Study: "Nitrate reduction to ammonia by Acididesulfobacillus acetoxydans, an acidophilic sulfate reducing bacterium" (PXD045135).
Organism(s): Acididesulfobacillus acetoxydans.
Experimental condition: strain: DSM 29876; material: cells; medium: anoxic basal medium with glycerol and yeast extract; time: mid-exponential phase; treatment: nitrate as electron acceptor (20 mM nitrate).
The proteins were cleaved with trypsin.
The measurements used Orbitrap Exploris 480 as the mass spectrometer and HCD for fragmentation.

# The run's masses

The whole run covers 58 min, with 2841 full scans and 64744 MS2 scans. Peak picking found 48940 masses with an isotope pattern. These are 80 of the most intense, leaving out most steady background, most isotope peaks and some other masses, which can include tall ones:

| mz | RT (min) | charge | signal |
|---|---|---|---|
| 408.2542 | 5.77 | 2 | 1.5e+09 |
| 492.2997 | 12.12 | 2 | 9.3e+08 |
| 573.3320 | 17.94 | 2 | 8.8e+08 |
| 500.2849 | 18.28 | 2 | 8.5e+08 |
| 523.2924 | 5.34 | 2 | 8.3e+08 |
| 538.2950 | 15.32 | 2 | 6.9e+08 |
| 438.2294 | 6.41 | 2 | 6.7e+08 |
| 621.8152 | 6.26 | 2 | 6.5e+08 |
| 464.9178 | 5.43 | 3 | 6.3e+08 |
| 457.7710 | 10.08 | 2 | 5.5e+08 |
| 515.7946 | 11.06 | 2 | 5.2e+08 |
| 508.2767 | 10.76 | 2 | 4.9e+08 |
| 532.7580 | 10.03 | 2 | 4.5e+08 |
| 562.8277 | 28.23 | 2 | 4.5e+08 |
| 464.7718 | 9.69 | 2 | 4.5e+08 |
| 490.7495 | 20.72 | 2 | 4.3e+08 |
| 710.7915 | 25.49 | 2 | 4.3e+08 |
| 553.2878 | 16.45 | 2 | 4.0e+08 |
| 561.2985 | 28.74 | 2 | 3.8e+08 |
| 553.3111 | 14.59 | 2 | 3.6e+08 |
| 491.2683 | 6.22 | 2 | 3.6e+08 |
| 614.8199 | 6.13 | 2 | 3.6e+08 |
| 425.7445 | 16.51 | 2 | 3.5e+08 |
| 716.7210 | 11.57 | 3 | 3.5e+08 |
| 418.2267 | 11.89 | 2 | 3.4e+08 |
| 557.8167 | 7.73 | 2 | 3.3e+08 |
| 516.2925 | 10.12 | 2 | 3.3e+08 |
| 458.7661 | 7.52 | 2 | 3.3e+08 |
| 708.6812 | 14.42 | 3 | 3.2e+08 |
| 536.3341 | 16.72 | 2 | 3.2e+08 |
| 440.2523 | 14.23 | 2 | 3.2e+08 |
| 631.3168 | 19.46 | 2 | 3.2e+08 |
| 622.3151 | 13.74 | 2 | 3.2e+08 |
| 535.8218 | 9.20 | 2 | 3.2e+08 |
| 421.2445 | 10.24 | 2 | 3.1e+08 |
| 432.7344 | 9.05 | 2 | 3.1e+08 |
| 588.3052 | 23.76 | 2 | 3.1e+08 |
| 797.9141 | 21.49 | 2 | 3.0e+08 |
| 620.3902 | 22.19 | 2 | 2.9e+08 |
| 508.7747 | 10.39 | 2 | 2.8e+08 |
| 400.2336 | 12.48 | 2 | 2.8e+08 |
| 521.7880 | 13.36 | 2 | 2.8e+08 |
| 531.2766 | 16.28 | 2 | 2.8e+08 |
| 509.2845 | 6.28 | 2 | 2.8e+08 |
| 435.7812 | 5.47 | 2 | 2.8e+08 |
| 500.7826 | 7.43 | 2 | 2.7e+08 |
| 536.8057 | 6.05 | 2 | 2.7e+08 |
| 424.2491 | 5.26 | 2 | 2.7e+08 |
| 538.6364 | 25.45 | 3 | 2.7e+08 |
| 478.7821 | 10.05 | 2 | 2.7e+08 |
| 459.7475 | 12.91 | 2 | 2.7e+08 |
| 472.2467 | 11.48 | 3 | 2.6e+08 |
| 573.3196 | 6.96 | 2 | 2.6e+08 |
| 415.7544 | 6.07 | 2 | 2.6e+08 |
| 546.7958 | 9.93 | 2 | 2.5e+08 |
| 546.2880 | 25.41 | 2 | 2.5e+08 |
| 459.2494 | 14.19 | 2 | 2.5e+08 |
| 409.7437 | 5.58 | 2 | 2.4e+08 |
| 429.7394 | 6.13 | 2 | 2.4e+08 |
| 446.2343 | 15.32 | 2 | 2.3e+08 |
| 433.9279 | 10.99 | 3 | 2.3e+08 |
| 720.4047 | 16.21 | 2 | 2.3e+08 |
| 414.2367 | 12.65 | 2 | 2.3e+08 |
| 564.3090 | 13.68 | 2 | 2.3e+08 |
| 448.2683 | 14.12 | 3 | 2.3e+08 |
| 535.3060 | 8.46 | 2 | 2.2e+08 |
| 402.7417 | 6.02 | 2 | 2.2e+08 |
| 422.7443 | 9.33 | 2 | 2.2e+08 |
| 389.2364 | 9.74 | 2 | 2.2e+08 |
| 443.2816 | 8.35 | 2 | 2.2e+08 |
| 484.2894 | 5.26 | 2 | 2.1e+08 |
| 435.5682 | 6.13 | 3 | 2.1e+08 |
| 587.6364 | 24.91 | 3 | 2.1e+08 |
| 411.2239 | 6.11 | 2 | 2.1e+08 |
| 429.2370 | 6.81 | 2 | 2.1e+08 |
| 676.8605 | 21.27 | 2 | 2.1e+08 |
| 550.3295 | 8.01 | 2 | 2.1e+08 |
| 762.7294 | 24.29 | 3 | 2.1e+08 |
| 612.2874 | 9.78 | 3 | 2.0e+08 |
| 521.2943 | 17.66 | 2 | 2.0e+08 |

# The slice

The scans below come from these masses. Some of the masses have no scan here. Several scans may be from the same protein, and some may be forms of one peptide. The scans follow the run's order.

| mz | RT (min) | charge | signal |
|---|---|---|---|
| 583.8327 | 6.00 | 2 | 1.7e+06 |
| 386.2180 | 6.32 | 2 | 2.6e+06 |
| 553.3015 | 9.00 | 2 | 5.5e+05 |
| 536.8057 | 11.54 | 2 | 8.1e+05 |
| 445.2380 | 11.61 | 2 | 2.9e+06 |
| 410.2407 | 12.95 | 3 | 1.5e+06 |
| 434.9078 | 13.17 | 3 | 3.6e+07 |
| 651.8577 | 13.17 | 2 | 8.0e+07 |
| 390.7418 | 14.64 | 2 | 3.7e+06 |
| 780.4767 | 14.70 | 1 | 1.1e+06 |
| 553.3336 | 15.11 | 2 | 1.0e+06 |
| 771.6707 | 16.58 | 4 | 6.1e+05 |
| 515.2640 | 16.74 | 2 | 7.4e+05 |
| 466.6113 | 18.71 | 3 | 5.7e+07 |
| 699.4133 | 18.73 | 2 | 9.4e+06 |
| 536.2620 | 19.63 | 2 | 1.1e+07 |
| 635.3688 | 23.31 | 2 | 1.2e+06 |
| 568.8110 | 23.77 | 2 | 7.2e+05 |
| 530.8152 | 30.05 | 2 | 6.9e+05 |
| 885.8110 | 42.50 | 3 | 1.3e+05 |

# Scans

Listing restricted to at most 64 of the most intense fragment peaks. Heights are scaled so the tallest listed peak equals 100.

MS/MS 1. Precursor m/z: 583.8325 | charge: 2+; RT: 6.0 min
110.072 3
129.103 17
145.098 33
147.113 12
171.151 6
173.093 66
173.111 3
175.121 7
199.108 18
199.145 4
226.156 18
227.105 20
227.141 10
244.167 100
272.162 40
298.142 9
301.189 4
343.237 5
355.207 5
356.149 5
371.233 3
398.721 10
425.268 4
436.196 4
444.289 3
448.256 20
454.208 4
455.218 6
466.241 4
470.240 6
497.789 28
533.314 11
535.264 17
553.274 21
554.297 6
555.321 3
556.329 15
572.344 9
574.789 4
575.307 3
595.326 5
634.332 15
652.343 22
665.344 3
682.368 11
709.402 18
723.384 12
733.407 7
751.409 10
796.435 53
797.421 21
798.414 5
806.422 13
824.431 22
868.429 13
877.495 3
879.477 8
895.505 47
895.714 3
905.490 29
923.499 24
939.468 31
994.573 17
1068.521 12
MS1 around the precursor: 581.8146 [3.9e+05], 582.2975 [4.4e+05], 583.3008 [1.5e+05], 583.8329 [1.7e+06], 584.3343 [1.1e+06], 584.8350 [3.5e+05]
ID: TAVVSHQTVPK (99%)
Source protein: Stage 0 sporulation protein A homolog (DEACI_0141, A0A8S0Y1J3)
Peak identities: [(244.17, "y2"), (173.09, "b2"), (796.44, "y7"), (895.51, "y8"), (272.16, "b3"), (145.10, "a2"), (905.49, "b9-H2O"), (497.79, "y9++"), (923.50, "b9"), (824.43, "b8"), (448.26, "y8++"), (709.40, "y6"), (226.16, "y2-H2O"), (994.57, "y9"), (129.10, "y1-H2O"), (806.42, "b8-H2O"), (147.11, "y1"), (723.38, "b7"), (533.31, "y10++"), (398.72, "y7++"), (227.14, "y2-NH3"), (572.34, "y5"), (171.15, "VV-CO internal"), (343.24, "y3"), (355.21, "y6++"), (595.33, "b6"), (454.21, "SHQT internal"), (199.15, "VV internal"), (466.24, "HQTV internal"), (877.50, "y8-H2O"), (444.29, "y4"), (555.32, "y5-NH3"), (371.23, "b4"), (110.07, "H immonium")]

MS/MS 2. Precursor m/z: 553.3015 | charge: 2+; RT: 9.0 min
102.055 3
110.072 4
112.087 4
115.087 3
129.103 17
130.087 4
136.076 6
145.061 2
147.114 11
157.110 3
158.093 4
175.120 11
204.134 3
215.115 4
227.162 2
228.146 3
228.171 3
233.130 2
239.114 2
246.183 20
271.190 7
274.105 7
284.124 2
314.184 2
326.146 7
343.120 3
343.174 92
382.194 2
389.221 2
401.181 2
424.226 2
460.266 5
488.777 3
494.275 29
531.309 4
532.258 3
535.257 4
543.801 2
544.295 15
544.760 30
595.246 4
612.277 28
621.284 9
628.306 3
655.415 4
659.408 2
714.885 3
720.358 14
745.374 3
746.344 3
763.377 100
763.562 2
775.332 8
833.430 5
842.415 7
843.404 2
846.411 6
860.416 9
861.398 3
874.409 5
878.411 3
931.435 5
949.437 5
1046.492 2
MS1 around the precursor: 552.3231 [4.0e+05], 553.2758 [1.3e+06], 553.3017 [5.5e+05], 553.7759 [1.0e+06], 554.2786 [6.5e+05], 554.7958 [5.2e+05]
ID: EGPYKAVDVK (99%)
Source protein: UDP-N-acetylglucosamine 1-carboxyvinyltransferase (murA, A0A8S0VVK7)
Peak identities: [(246.18, "y2"), (129.10, "y1-H2O"), (544.30, "precursor-H2O++"), (147.11, "y1"), (860.42, "b8"), (136.08, "Y immonium"), (460.27, "y8++"), (130.09, "y1-NH3"), (531.31, "y5"), (628.31, "b6-H2O"), (488.78, "y9++"), (102.06, "a1"), (228.17, "y2-H2O"), (284.12, "b3"), (659.41, "y6")]
Probably co-isolated: RADPGDYVGR, charge 2, m/z 553.28; its peaks: y1 175.12, b2 228.15, b3 343.17, y4 494.28, b6 612.28, y7 763.38, b8 874.41, y9 949.44

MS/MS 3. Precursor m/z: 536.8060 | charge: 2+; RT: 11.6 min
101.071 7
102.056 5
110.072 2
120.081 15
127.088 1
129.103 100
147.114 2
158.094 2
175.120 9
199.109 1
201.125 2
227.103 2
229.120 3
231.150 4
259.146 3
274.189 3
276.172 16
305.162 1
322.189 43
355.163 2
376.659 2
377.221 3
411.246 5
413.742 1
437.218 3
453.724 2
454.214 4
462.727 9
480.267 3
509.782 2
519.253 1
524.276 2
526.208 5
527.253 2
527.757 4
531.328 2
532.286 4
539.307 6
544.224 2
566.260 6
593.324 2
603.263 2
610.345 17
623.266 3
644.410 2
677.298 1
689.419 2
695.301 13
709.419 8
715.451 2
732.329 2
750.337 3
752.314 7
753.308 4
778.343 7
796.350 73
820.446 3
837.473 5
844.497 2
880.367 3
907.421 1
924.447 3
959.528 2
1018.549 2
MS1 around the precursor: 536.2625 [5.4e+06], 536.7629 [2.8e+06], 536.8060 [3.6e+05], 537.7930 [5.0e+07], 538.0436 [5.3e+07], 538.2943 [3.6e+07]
ID: LDEALEKVR (90%)
Source protein: Stage 0 sporulation protein A homolog (DEACI_0141, A0A8S0Y1J3)
Peak identities: [(175.12, "y1"), (102.06, "E immonium"), (229.12, "b2"), (274.19, "y2"), (480.27, "y8++"), (715.45, "y6"), (844.50, "y7"), (959.53, "y8"), (158.09, "y1-NH3"), (201.13, "a2"), (644.41, "y5"), (531.33, "y4"), (524.28, "b5-H2O"), (413.74, "y7-H2O++")]
Probably co-isolated: FKTEEDFR, charge 2, m/z 536.26; its peaks: b2 276.17, y2 322.19, b3 377.22, y3 437.22, y4 566.26, y5 695.30, b6 750.34, y6 796.35, y7 924.45

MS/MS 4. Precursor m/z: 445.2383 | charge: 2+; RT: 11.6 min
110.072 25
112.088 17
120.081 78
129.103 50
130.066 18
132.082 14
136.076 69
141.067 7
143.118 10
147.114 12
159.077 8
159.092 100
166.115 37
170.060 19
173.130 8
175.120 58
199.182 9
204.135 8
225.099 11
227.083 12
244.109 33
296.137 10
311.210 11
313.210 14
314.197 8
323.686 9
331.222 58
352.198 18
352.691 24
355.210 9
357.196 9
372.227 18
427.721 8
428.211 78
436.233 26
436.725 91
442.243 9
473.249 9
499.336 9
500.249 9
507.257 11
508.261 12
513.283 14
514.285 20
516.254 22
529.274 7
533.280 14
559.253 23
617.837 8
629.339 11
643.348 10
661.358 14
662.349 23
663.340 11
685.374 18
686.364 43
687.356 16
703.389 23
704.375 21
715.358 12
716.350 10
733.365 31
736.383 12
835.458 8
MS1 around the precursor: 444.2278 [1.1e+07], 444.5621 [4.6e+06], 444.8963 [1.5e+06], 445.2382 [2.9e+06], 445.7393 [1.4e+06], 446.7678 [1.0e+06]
ID: WGISDRR (98%)
Source protein: DNA binding domain, excisionase family (DEACI_0029, A0A8S0Y0F8)
Peak identities: [(159.09, "W immonium"), (436.73, "precursor-NH3++"), (331.22, "y2"), (175.12, "y1"), (686.36, "y6-NH3"), (244.11, "b2"), (436.23, "precursor-H2O++"), (559.25, "b5"), (703.39, "y6"), (516.25, "y4-NH3"), (352.20, "y6++"), (685.37, "y6-H2O"), (112.09, "R-NH3 immonium"), (533.28, "y4"), (313.21, "y2-H2O"), (715.36, "b6"), (629.34, "y5-NH3"), (323.69, "y5++"), (357.20, "b3"), (314.20, "y2-NH3")]
Probably co-isolated: NKYTYFASHAK, charge 3, m/z 443.89; its peaks: y1 147.11, y3 355.21, y4 442.24, b4 507.26, y5 513.28

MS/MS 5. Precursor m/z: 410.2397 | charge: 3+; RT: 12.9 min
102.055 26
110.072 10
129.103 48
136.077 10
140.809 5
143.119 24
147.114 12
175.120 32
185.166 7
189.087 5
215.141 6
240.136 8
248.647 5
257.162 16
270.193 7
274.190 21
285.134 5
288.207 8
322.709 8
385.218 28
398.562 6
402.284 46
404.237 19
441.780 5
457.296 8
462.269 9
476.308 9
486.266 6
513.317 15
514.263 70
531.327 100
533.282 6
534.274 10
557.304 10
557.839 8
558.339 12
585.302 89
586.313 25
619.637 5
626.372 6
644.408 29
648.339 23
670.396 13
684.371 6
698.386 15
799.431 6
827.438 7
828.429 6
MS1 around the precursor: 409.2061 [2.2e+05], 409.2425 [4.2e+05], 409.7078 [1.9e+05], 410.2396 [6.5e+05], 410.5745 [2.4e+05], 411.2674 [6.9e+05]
Relative to scan 3, this peptide measures about 156.10 Da heavier. The peaks in common include scan 3's y1, y2, y4 and y5. Shifted by that mass: that scan's b2 to 385.22 (b3 here).
ID: RLDEALEKVR (99%)
Source protein: Stage 0 sporulation protein A homolog (DEACI_0141, A0A8S0Y1J3)
Peak identities: [(531.33, "y4"), (585.30, "b5"), (514.26, "b4"), (402.28, "y3"), (175.12, "y1"), (644.41, "y5"), (385.22, "b3"), (102.06, "E immonium"), (274.19, "y2"), (404.24, "precursor-H2O+++"), (257.16, "y2-NH3"), (513.32, "y4-H2O"), (698.39, "b6"), (670.40, "a6"), (557.30, "a5"), (322.71, "y5++"), (270.19, "b2"), (827.44, "b7"), (486.27, "a4"), (799.43, "a7")]

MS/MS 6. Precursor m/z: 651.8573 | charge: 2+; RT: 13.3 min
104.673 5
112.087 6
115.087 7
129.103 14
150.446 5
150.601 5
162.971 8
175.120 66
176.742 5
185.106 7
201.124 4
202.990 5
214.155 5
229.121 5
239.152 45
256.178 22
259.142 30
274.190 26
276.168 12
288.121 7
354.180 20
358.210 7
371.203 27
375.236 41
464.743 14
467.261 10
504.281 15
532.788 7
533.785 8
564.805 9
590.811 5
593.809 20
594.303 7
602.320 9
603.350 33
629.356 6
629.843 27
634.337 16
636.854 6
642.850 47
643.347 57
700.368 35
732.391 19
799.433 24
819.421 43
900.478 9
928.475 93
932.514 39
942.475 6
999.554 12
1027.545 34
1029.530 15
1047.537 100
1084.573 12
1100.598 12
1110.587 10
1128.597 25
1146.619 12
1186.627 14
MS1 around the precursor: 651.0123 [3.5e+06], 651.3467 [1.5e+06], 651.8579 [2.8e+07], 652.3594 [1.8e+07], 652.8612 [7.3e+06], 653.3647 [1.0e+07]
ID: VRDLSEVEVTR (99%)
Source protein: Small ribosomal subunit protein uS13 (rpsM, A0A8S0Y203)
Peak identities: [(1047.54, "y9"), (928.48, "b8"), (175.12, "y1"), (643.35, "precursor-NH3++"), (642.85, "precursor-H2O++"), (239.15, "b2-NH3"), (819.42, "y7"), (375.24, "y3"), (932.51, "y8"), (700.37, "b6"), (1027.55, "b9"), (603.35, "y5"), (259.14, "y2-NH3"), (371.20, "b3"), (1128.60, "b10"), (799.43, "b7"), (256.18, "b2"), (354.18, "b3-NH3"), (593.81, "y10-NH3++"), (732.39, "y6"), (1029.53, "y9-H2O"), (504.28, "y4"), (464.74, "b8++"), (276.17, "y2"), (999.55, "a9"), (1100.60, "a10"), (467.26, "b4-NH3"), (1110.59, "b10-H2O"), (564.81, "b10++"), (602.32, "y10++"), (900.48, "a8"), (358.21, "y3-NH3"), (112.09, "R-NH3 immonium"), (229.12, "DL internal"), (201.12, "LS internal")]

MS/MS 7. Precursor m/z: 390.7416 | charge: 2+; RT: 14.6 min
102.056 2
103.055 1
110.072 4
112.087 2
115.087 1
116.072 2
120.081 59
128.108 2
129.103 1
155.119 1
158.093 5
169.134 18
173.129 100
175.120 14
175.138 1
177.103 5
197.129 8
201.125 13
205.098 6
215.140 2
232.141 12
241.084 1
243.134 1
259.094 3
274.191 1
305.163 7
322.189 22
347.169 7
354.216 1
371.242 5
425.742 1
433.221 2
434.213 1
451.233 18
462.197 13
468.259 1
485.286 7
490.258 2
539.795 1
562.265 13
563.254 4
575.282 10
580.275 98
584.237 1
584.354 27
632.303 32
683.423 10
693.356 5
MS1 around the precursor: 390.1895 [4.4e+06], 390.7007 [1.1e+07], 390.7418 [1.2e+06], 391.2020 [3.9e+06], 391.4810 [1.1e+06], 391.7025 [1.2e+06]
ID: PVVNPVR (99%)
Source protein: Peptidase T (pepT, A0A8S0WWP2)
Peak identities: [(584.35, "y5"), (169.13, "a2"), (175.12, "y1"), (683.42, "y6"), (197.13, "b2"), (485.29, "y4"), (371.24, "y3"), (158.09, "y1-NH3"), (112.09, "R-NH3 immonium"), (468.26, "y4-NH3"), (354.22, "y3-NH3"), (274.19, "y2")]

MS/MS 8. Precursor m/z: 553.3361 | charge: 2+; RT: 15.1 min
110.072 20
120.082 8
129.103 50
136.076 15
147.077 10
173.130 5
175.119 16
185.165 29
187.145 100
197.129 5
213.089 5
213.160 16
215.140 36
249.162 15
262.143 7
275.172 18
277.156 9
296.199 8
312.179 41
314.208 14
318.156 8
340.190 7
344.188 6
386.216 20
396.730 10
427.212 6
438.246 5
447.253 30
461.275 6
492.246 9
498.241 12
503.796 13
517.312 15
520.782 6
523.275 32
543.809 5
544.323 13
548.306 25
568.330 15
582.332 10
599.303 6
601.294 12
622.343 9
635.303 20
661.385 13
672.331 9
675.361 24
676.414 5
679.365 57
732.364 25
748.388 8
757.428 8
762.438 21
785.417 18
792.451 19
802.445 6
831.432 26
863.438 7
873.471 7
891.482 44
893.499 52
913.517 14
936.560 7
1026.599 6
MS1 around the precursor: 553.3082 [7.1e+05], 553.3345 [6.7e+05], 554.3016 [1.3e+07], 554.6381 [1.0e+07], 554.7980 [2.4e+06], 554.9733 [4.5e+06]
ID: VLTIGVHGPGR (90%)
Source protein: 5-formyltetrahydrofolate cyclo-ligase-like domain protein (DEACI_1651, A0A8S0W2U0)
Peak identities: [(679.37, "y7"), (893.50, "y9"), (523.28, "y5"), (447.25, "y9++"), (185.17, "a2"), (386.22, "y4"), (110.07, "H immonium"), (792.45, "y8"), (175.12, "y1"), (213.16, "b2"), (314.21, "b3"), (503.80, "y10++"), (544.32, "precursor-H2O++"), (396.73, "y8++"), (622.34, "y6"), (296.20, "b3-H2O"), (262.14, "y5++"), (340.19, "y7++"), (438.25, "y9-H2O++")]
Probably co-isolated: SLREDALKLHADHR, charge 3, m/z 554.30; its peaks: y2 312.18, y4 498.24, b5 601.29, y5 635.30, b6 672.33, y6 748.39, b7 785.42, b8 913.52, b9 1026.60

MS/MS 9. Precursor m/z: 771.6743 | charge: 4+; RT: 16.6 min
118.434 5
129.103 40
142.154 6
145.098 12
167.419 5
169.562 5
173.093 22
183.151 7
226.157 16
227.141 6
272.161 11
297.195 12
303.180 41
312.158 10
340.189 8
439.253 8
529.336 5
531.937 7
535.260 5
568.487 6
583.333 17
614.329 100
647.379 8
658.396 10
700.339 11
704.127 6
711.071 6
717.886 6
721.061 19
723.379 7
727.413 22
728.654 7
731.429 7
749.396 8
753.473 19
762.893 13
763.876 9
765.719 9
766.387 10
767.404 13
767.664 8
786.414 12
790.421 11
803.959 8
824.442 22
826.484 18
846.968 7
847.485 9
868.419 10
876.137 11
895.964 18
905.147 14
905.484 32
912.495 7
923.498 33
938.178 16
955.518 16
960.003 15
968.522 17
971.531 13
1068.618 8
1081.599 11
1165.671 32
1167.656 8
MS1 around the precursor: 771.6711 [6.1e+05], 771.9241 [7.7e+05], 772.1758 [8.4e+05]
Compared with scan 1, this peptide measures about 1917.02 Da heavier. The peaks in common include scan 1's b2, b3, b7, b8 and b9.
ID: TAVVSHQTVPKNESGSPAKPLEVIPVDQR (99%)
Source protein: Stage 0 sporulation protein A homolog (DEACI_0141, A0A8S0Y1J3)
Peak identities: [(614.33, "y5"), (303.18, "y2"), (923.50, "b9"), (1165.67, "y10"), (905.48, "b9-H2O"), (173.09, "b2"), (727.41, "y6"), (824.44, "b8"), (721.06, "y20+++"), (826.48, "y7"), (895.96, "b18++"), (968.52, "y18++"), (583.33, "y10++"), (226.16, "PK internal"), (955.52, "y8"), (938.18, "y26+++"), (960.00, "b19++"), (905.15, "y25+++"), (767.40, "precursor-NH3++++"), (297.20, "PAK internal"), (145.10, "a2"), (786.41, "b23+++"), (272.16, "b3"), (876.14, "y24+++"), (312.16, "PVD internal"), (340.19, "PLE internal"), (1068.62, "y9"), (647.38, "y11++"), (846.97, "y16++"), (723.38, "b7"), (731.43, "y13++"), (728.65, "y27++++")]

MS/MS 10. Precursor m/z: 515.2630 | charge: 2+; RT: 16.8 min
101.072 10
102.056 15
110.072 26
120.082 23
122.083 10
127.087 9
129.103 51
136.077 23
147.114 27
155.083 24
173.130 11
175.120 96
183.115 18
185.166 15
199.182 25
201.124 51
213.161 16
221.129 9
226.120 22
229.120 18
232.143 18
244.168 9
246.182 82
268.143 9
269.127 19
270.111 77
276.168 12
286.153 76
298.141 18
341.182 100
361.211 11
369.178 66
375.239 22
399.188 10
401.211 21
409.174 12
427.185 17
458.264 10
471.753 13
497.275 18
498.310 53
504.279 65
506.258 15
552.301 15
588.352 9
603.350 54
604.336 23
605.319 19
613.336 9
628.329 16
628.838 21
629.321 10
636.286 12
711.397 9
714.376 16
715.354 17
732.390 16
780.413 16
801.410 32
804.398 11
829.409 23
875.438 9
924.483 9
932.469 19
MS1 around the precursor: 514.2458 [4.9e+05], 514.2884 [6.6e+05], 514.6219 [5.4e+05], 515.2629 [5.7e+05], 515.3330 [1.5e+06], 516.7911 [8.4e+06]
Against scan 6, the neutral mass is about 273.19 Da lighter. The peaks in common include that scan's y1, y2, y3, y4, y5 and y6. Shifted by that mass: that scan's b6 to 427.19 (b4 here).
ID: DLS[Dehydrated]EVEVTR (60%) / DLSE[Dehydrated]VEVTR (30%)
Positional isomers that this scan does not fully resolve.
Source protein: Small ribosomal subunit protein uS13 (rpsM, A0A8S0Y203)
Peak identities, assuming the first: [(175.12, "y1"), (504.28, "y4"), (603.35, "y5"), (201.12, "a2"), (801.41, "y7"), (375.24, "y3"), (401.21, "y7++"), (229.12, "b2"), (298.14, "b3"), (427.19, "b4"), (732.39, "y6"), (714.38, "y6-H2O"), (102.06, "E immonium"), (506.26, "precursor-H2O++"), (276.17, "y2"), (409.17, "b4-H2O"), (399.19, "a4")]

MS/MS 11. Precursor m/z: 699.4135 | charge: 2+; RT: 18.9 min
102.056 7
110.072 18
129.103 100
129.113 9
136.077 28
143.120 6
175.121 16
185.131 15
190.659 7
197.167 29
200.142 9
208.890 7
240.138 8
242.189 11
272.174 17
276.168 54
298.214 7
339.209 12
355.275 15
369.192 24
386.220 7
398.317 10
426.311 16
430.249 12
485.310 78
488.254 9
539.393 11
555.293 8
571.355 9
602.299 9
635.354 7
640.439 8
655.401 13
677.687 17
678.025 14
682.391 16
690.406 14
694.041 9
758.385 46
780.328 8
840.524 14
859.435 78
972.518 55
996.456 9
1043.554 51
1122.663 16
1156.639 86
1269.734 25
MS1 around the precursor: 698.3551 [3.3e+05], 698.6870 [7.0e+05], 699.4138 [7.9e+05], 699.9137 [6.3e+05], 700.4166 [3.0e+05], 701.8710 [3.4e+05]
ID: KILALTGVNPDTR (99%)
Source protein: Small ribosomal subunit protein uS13 (rpsM, A0A8S0Y203)
Peak identities: [(1156.64, "y11"), (859.44, "y8"), (972.52, "y9"), (276.17, "y2"), (1043.55, "y10"), (758.39, "y7"), (1269.73, "y12"), (426.31, "b4"), (1122.66, "b11"), (175.12, "y1"), (355.28, "b3"), (185.13, "LA internal"), (690.41, "precursor-H2O++"), (539.39, "b5"), (242.19, "b2"), (398.32, "a4"), (602.30, "y5"), (129.11, "R immonium"), (488.25, "y4"), (640.44, "b6"), (635.35, "y12++"), (298.21, "ILA internal")]

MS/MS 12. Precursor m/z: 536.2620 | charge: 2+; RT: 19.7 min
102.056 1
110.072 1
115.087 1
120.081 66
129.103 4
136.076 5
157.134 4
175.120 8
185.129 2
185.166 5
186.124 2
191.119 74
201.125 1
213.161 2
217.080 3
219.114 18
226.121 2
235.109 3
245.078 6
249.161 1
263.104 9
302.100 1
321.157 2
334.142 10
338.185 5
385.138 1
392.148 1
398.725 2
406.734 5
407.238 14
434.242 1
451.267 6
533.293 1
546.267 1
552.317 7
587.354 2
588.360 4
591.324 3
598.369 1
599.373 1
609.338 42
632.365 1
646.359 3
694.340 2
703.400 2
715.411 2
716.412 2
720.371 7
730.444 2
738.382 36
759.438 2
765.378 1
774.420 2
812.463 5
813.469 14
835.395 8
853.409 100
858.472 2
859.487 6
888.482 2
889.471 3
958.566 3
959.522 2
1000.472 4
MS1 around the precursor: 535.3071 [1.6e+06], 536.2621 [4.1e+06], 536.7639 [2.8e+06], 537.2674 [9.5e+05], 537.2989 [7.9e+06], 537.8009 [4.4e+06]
ID: AFDEGTLYR (99%)
Source protein: Glutamyl-tRNA(Gln) amidotransferase subunit A (gatA, A0A8S0Y3T6)
Peak identities: [(853.41, "y7"), (191.12, "a2"), (120.08, "F immonium"), (609.34, "y5"), (738.38, "y6"), (219.11, "b2"), (334.14, "b3"), (263.10, "FD internal"), (835.40, "y7-H2O"), (175.12, "y1"), (720.37, "y6-H2O"), (552.32, "y4"), (451.27, "y3"), (245.08, "DE internal"), (338.19, "y2"), (136.08, "Y immonium"), (1000.47, "y8"), (235.11, "FD-CO internal"), (591.32, "y5-H2O"), (321.16, "y2-NH3"), (302.10, "DEG internal"), (102.06, "E immonium"), (434.24, "y3-NH3"), (392.15, "FDE internal")]
Probably co-isolated: IAELGAEITR, charge 2, m/z 536.81; its peaks: b2 185.13, y6 646.36, y7 759.44, y8 888.48, y9 959.52

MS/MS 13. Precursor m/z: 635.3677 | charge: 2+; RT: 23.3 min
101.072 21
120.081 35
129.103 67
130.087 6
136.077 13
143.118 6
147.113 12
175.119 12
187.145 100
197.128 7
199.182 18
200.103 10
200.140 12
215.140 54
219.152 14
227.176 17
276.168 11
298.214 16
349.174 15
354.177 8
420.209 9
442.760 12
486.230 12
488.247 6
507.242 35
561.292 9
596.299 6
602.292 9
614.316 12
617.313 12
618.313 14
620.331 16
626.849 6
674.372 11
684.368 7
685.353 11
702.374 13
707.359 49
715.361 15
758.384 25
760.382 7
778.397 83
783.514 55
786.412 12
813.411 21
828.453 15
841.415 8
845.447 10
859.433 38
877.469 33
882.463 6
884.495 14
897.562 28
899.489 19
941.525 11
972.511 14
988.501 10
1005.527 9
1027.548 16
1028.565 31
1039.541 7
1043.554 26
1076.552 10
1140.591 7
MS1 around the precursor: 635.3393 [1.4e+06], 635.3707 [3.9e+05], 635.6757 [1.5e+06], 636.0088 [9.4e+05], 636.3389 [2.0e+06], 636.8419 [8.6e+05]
Compared with scan 11, the neutral mass is about 128.09 Da lighter. The peaks in common include scan 11's y1, y2, y4, y5, y7, y8, y9 and y10. Moved by the same mass: that scan's b3 to 227.18 (b2 here), b4 to 298.21 (b3 here).
ID: ILALTGVNPDTR (99%)
Source protein: Small ribosomal subunit protein uS13 (rpsM, A0A8S0Y203)
Peak identities: [(859.43, "y8"), (1043.55, "y10"), (758.38, "y7"), (199.18, "a2"), (227.18, "b2"), (298.21, "b3"), (972.51, "y9"), (175.12, "y1"), (276.17, "y2"), (602.29, "y5"), (841.42, "y8-H2O"), (488.25, "y4"), (626.85, "precursor-NH3++")]
Probably co-isolated: TIEGKDAIAQVASISASDK, charge 3, m/z 635.34; its peaks: y1 147.11, b2 215.14, y3 349.17, y4 420.21, y5 507.24, y6 620.33, y7 707.36, b7 715.36, y8 778.40, b8 828.45, y9 877.47, b9 899.49, y10 1005.53, b10 1027.55

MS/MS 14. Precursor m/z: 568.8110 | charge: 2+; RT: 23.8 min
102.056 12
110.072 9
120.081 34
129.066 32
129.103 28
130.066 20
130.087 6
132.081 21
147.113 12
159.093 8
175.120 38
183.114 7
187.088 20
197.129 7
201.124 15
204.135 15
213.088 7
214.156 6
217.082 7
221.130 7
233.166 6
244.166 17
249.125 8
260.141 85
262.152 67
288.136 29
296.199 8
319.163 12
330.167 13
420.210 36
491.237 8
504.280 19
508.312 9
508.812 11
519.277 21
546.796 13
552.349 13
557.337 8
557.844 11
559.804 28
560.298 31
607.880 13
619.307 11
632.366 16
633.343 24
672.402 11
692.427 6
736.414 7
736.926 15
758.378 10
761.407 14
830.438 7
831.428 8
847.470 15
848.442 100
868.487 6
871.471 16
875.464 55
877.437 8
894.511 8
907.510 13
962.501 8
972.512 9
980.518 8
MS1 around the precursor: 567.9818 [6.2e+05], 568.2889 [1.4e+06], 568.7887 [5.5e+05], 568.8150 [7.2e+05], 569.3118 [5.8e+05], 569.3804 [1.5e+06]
ID: FTLRDLESR (99%)
Source protein: Stage 0 sporulation protein A homolog (DEACI_0141, A0A8S0Y1J3)
Peak identities: [(262.15, "y2"), (875.46, "b7"), (175.12, "y1"), (120.08, "F immonium"), (560.30, "precursor-NH3++"), (559.80, "precursor-H2O++"), (633.34, "b5"), (504.28, "y4"), (871.47, "y7-NH3"), (847.47, "a7"), (330.17, "LES internal"), (102.06, "E immonium"), (619.31, "y5"), (758.38, "y6-NH3"), (972.51, "y8-NH3"), (249.13, "b2"), (962.50, "b8"), (221.13, "a2")]
Probably co-isolated: TWSELVTDGK, charge 2, m/z 568.29; its peaks: y1 147.11, y2 204.14, b2 288.14, y3 319.16, y4 420.21, y5 519.28, y6 632.37, y7 761.41, y8 848.44

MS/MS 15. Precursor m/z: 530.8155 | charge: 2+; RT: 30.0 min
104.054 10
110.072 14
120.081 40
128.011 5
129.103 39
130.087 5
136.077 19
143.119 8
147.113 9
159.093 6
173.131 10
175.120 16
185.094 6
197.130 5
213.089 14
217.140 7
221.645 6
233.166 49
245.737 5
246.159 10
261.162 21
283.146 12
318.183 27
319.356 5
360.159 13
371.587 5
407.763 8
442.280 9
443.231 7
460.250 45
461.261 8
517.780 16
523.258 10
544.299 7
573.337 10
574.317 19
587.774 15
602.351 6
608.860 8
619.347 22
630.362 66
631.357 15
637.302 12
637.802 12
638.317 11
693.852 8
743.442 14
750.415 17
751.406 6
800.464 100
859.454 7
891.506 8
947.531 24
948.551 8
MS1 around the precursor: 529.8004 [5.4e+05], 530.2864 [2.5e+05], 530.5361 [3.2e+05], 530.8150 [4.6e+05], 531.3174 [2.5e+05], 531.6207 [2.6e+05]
ID: IFGIGIPTSR (99%)
Source protein: Small ribosomal subunit protein uS13 (rpsM, A0A8S0Y203)
Peak identities: [(800.46, "y8"), (630.36, "y6"), (233.17, "a2"), (460.25, "y4"), (120.08, "F immonium"), (318.18, "b3"), (947.53, "y9"), (261.16, "b2"), (175.12, "y1"), (743.44, "y7"), (573.34, "y5"), (443.23, "y4-NH3")]

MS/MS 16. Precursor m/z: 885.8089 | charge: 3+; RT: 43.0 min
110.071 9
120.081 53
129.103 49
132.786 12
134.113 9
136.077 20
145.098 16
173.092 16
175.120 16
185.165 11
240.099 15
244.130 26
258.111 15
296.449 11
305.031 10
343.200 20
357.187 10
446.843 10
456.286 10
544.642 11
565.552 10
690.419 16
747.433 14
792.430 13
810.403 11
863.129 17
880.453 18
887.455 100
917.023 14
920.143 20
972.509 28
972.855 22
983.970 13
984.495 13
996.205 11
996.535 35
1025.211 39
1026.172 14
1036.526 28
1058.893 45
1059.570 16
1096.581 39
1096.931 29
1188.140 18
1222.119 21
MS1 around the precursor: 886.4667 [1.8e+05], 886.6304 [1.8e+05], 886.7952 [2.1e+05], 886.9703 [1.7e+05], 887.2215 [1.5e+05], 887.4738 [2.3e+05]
ID: unknown

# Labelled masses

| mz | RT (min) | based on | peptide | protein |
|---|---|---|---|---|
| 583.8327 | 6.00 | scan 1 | TAVVSHQTVPK | Stage 0 sporulation protein A homolog (A0A8S0Y1J3) |
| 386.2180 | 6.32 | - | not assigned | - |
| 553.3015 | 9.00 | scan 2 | EGPYKAVDVK | murA |
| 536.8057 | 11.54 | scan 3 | LDEALEKVR | Stage 0 sporulation protein A homolog (A0A8S0Y1J3) |
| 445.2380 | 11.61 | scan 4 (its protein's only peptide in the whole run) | WGISDRR | DNA binding domain, excisionase family (A0A8S0Y0F8) (rests on one peptide) |
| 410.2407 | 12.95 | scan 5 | RLDEALEKVR | Stage 0 sporulation protein A homolog (A0A8S0Y1J3) |
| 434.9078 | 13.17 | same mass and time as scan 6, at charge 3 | VRDLSEVEVTR | rpsM |
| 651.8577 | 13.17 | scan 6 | VRDLSEVEVTR | rpsM |
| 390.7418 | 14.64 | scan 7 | PVVNPVR | pepT |
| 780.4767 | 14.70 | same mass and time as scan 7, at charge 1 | PVVNPVR | pepT |
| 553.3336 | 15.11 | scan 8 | VLTIGVHGPGR | 5-formyltetrahydrofolate cyclo-ligase-like domain protein (A0A8S0W2U0) |
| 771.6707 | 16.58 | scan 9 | TAVVSHQTVPKNESGSPAKPLEVIPVDQR | Stage 0 sporulation protein A homolog (A0A8S0Y1J3) |
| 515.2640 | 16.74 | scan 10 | DLS[Dehydrated]EVEVTR (site uncertain) | rpsM |
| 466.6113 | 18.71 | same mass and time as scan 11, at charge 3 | KILALTGVNPDTR | rpsM |
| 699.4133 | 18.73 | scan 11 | KILALTGVNPDTR | rpsM |
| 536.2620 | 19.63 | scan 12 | AFDEGTLYR | gatA |
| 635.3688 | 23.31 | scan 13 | ILALTGVNPDTR | rpsM |
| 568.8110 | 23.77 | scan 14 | FTLRDLESR | Stage 0 sporulation protein A homolog (A0A8S0Y1J3) |
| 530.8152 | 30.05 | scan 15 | IFGIGIPTSR | rpsM |
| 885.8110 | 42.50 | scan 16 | not assigned | - |

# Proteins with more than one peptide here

- Scans 1, 3, 5, 9 and 14: 5 peptides of Stage 0 sporulation protein A homolog (DEACI_0141, A0A8S0Y1J3). These scans cover residues 109-118, 123-151 and 185-193 of its 252 residues.
- Scans 6, 10, 11, 13 and 15: 5 peptides of Small ribosomal subunit protein uS13 (rpsM, A0A8S0Y203). These scans cover residues 14-47 of its 115 residues.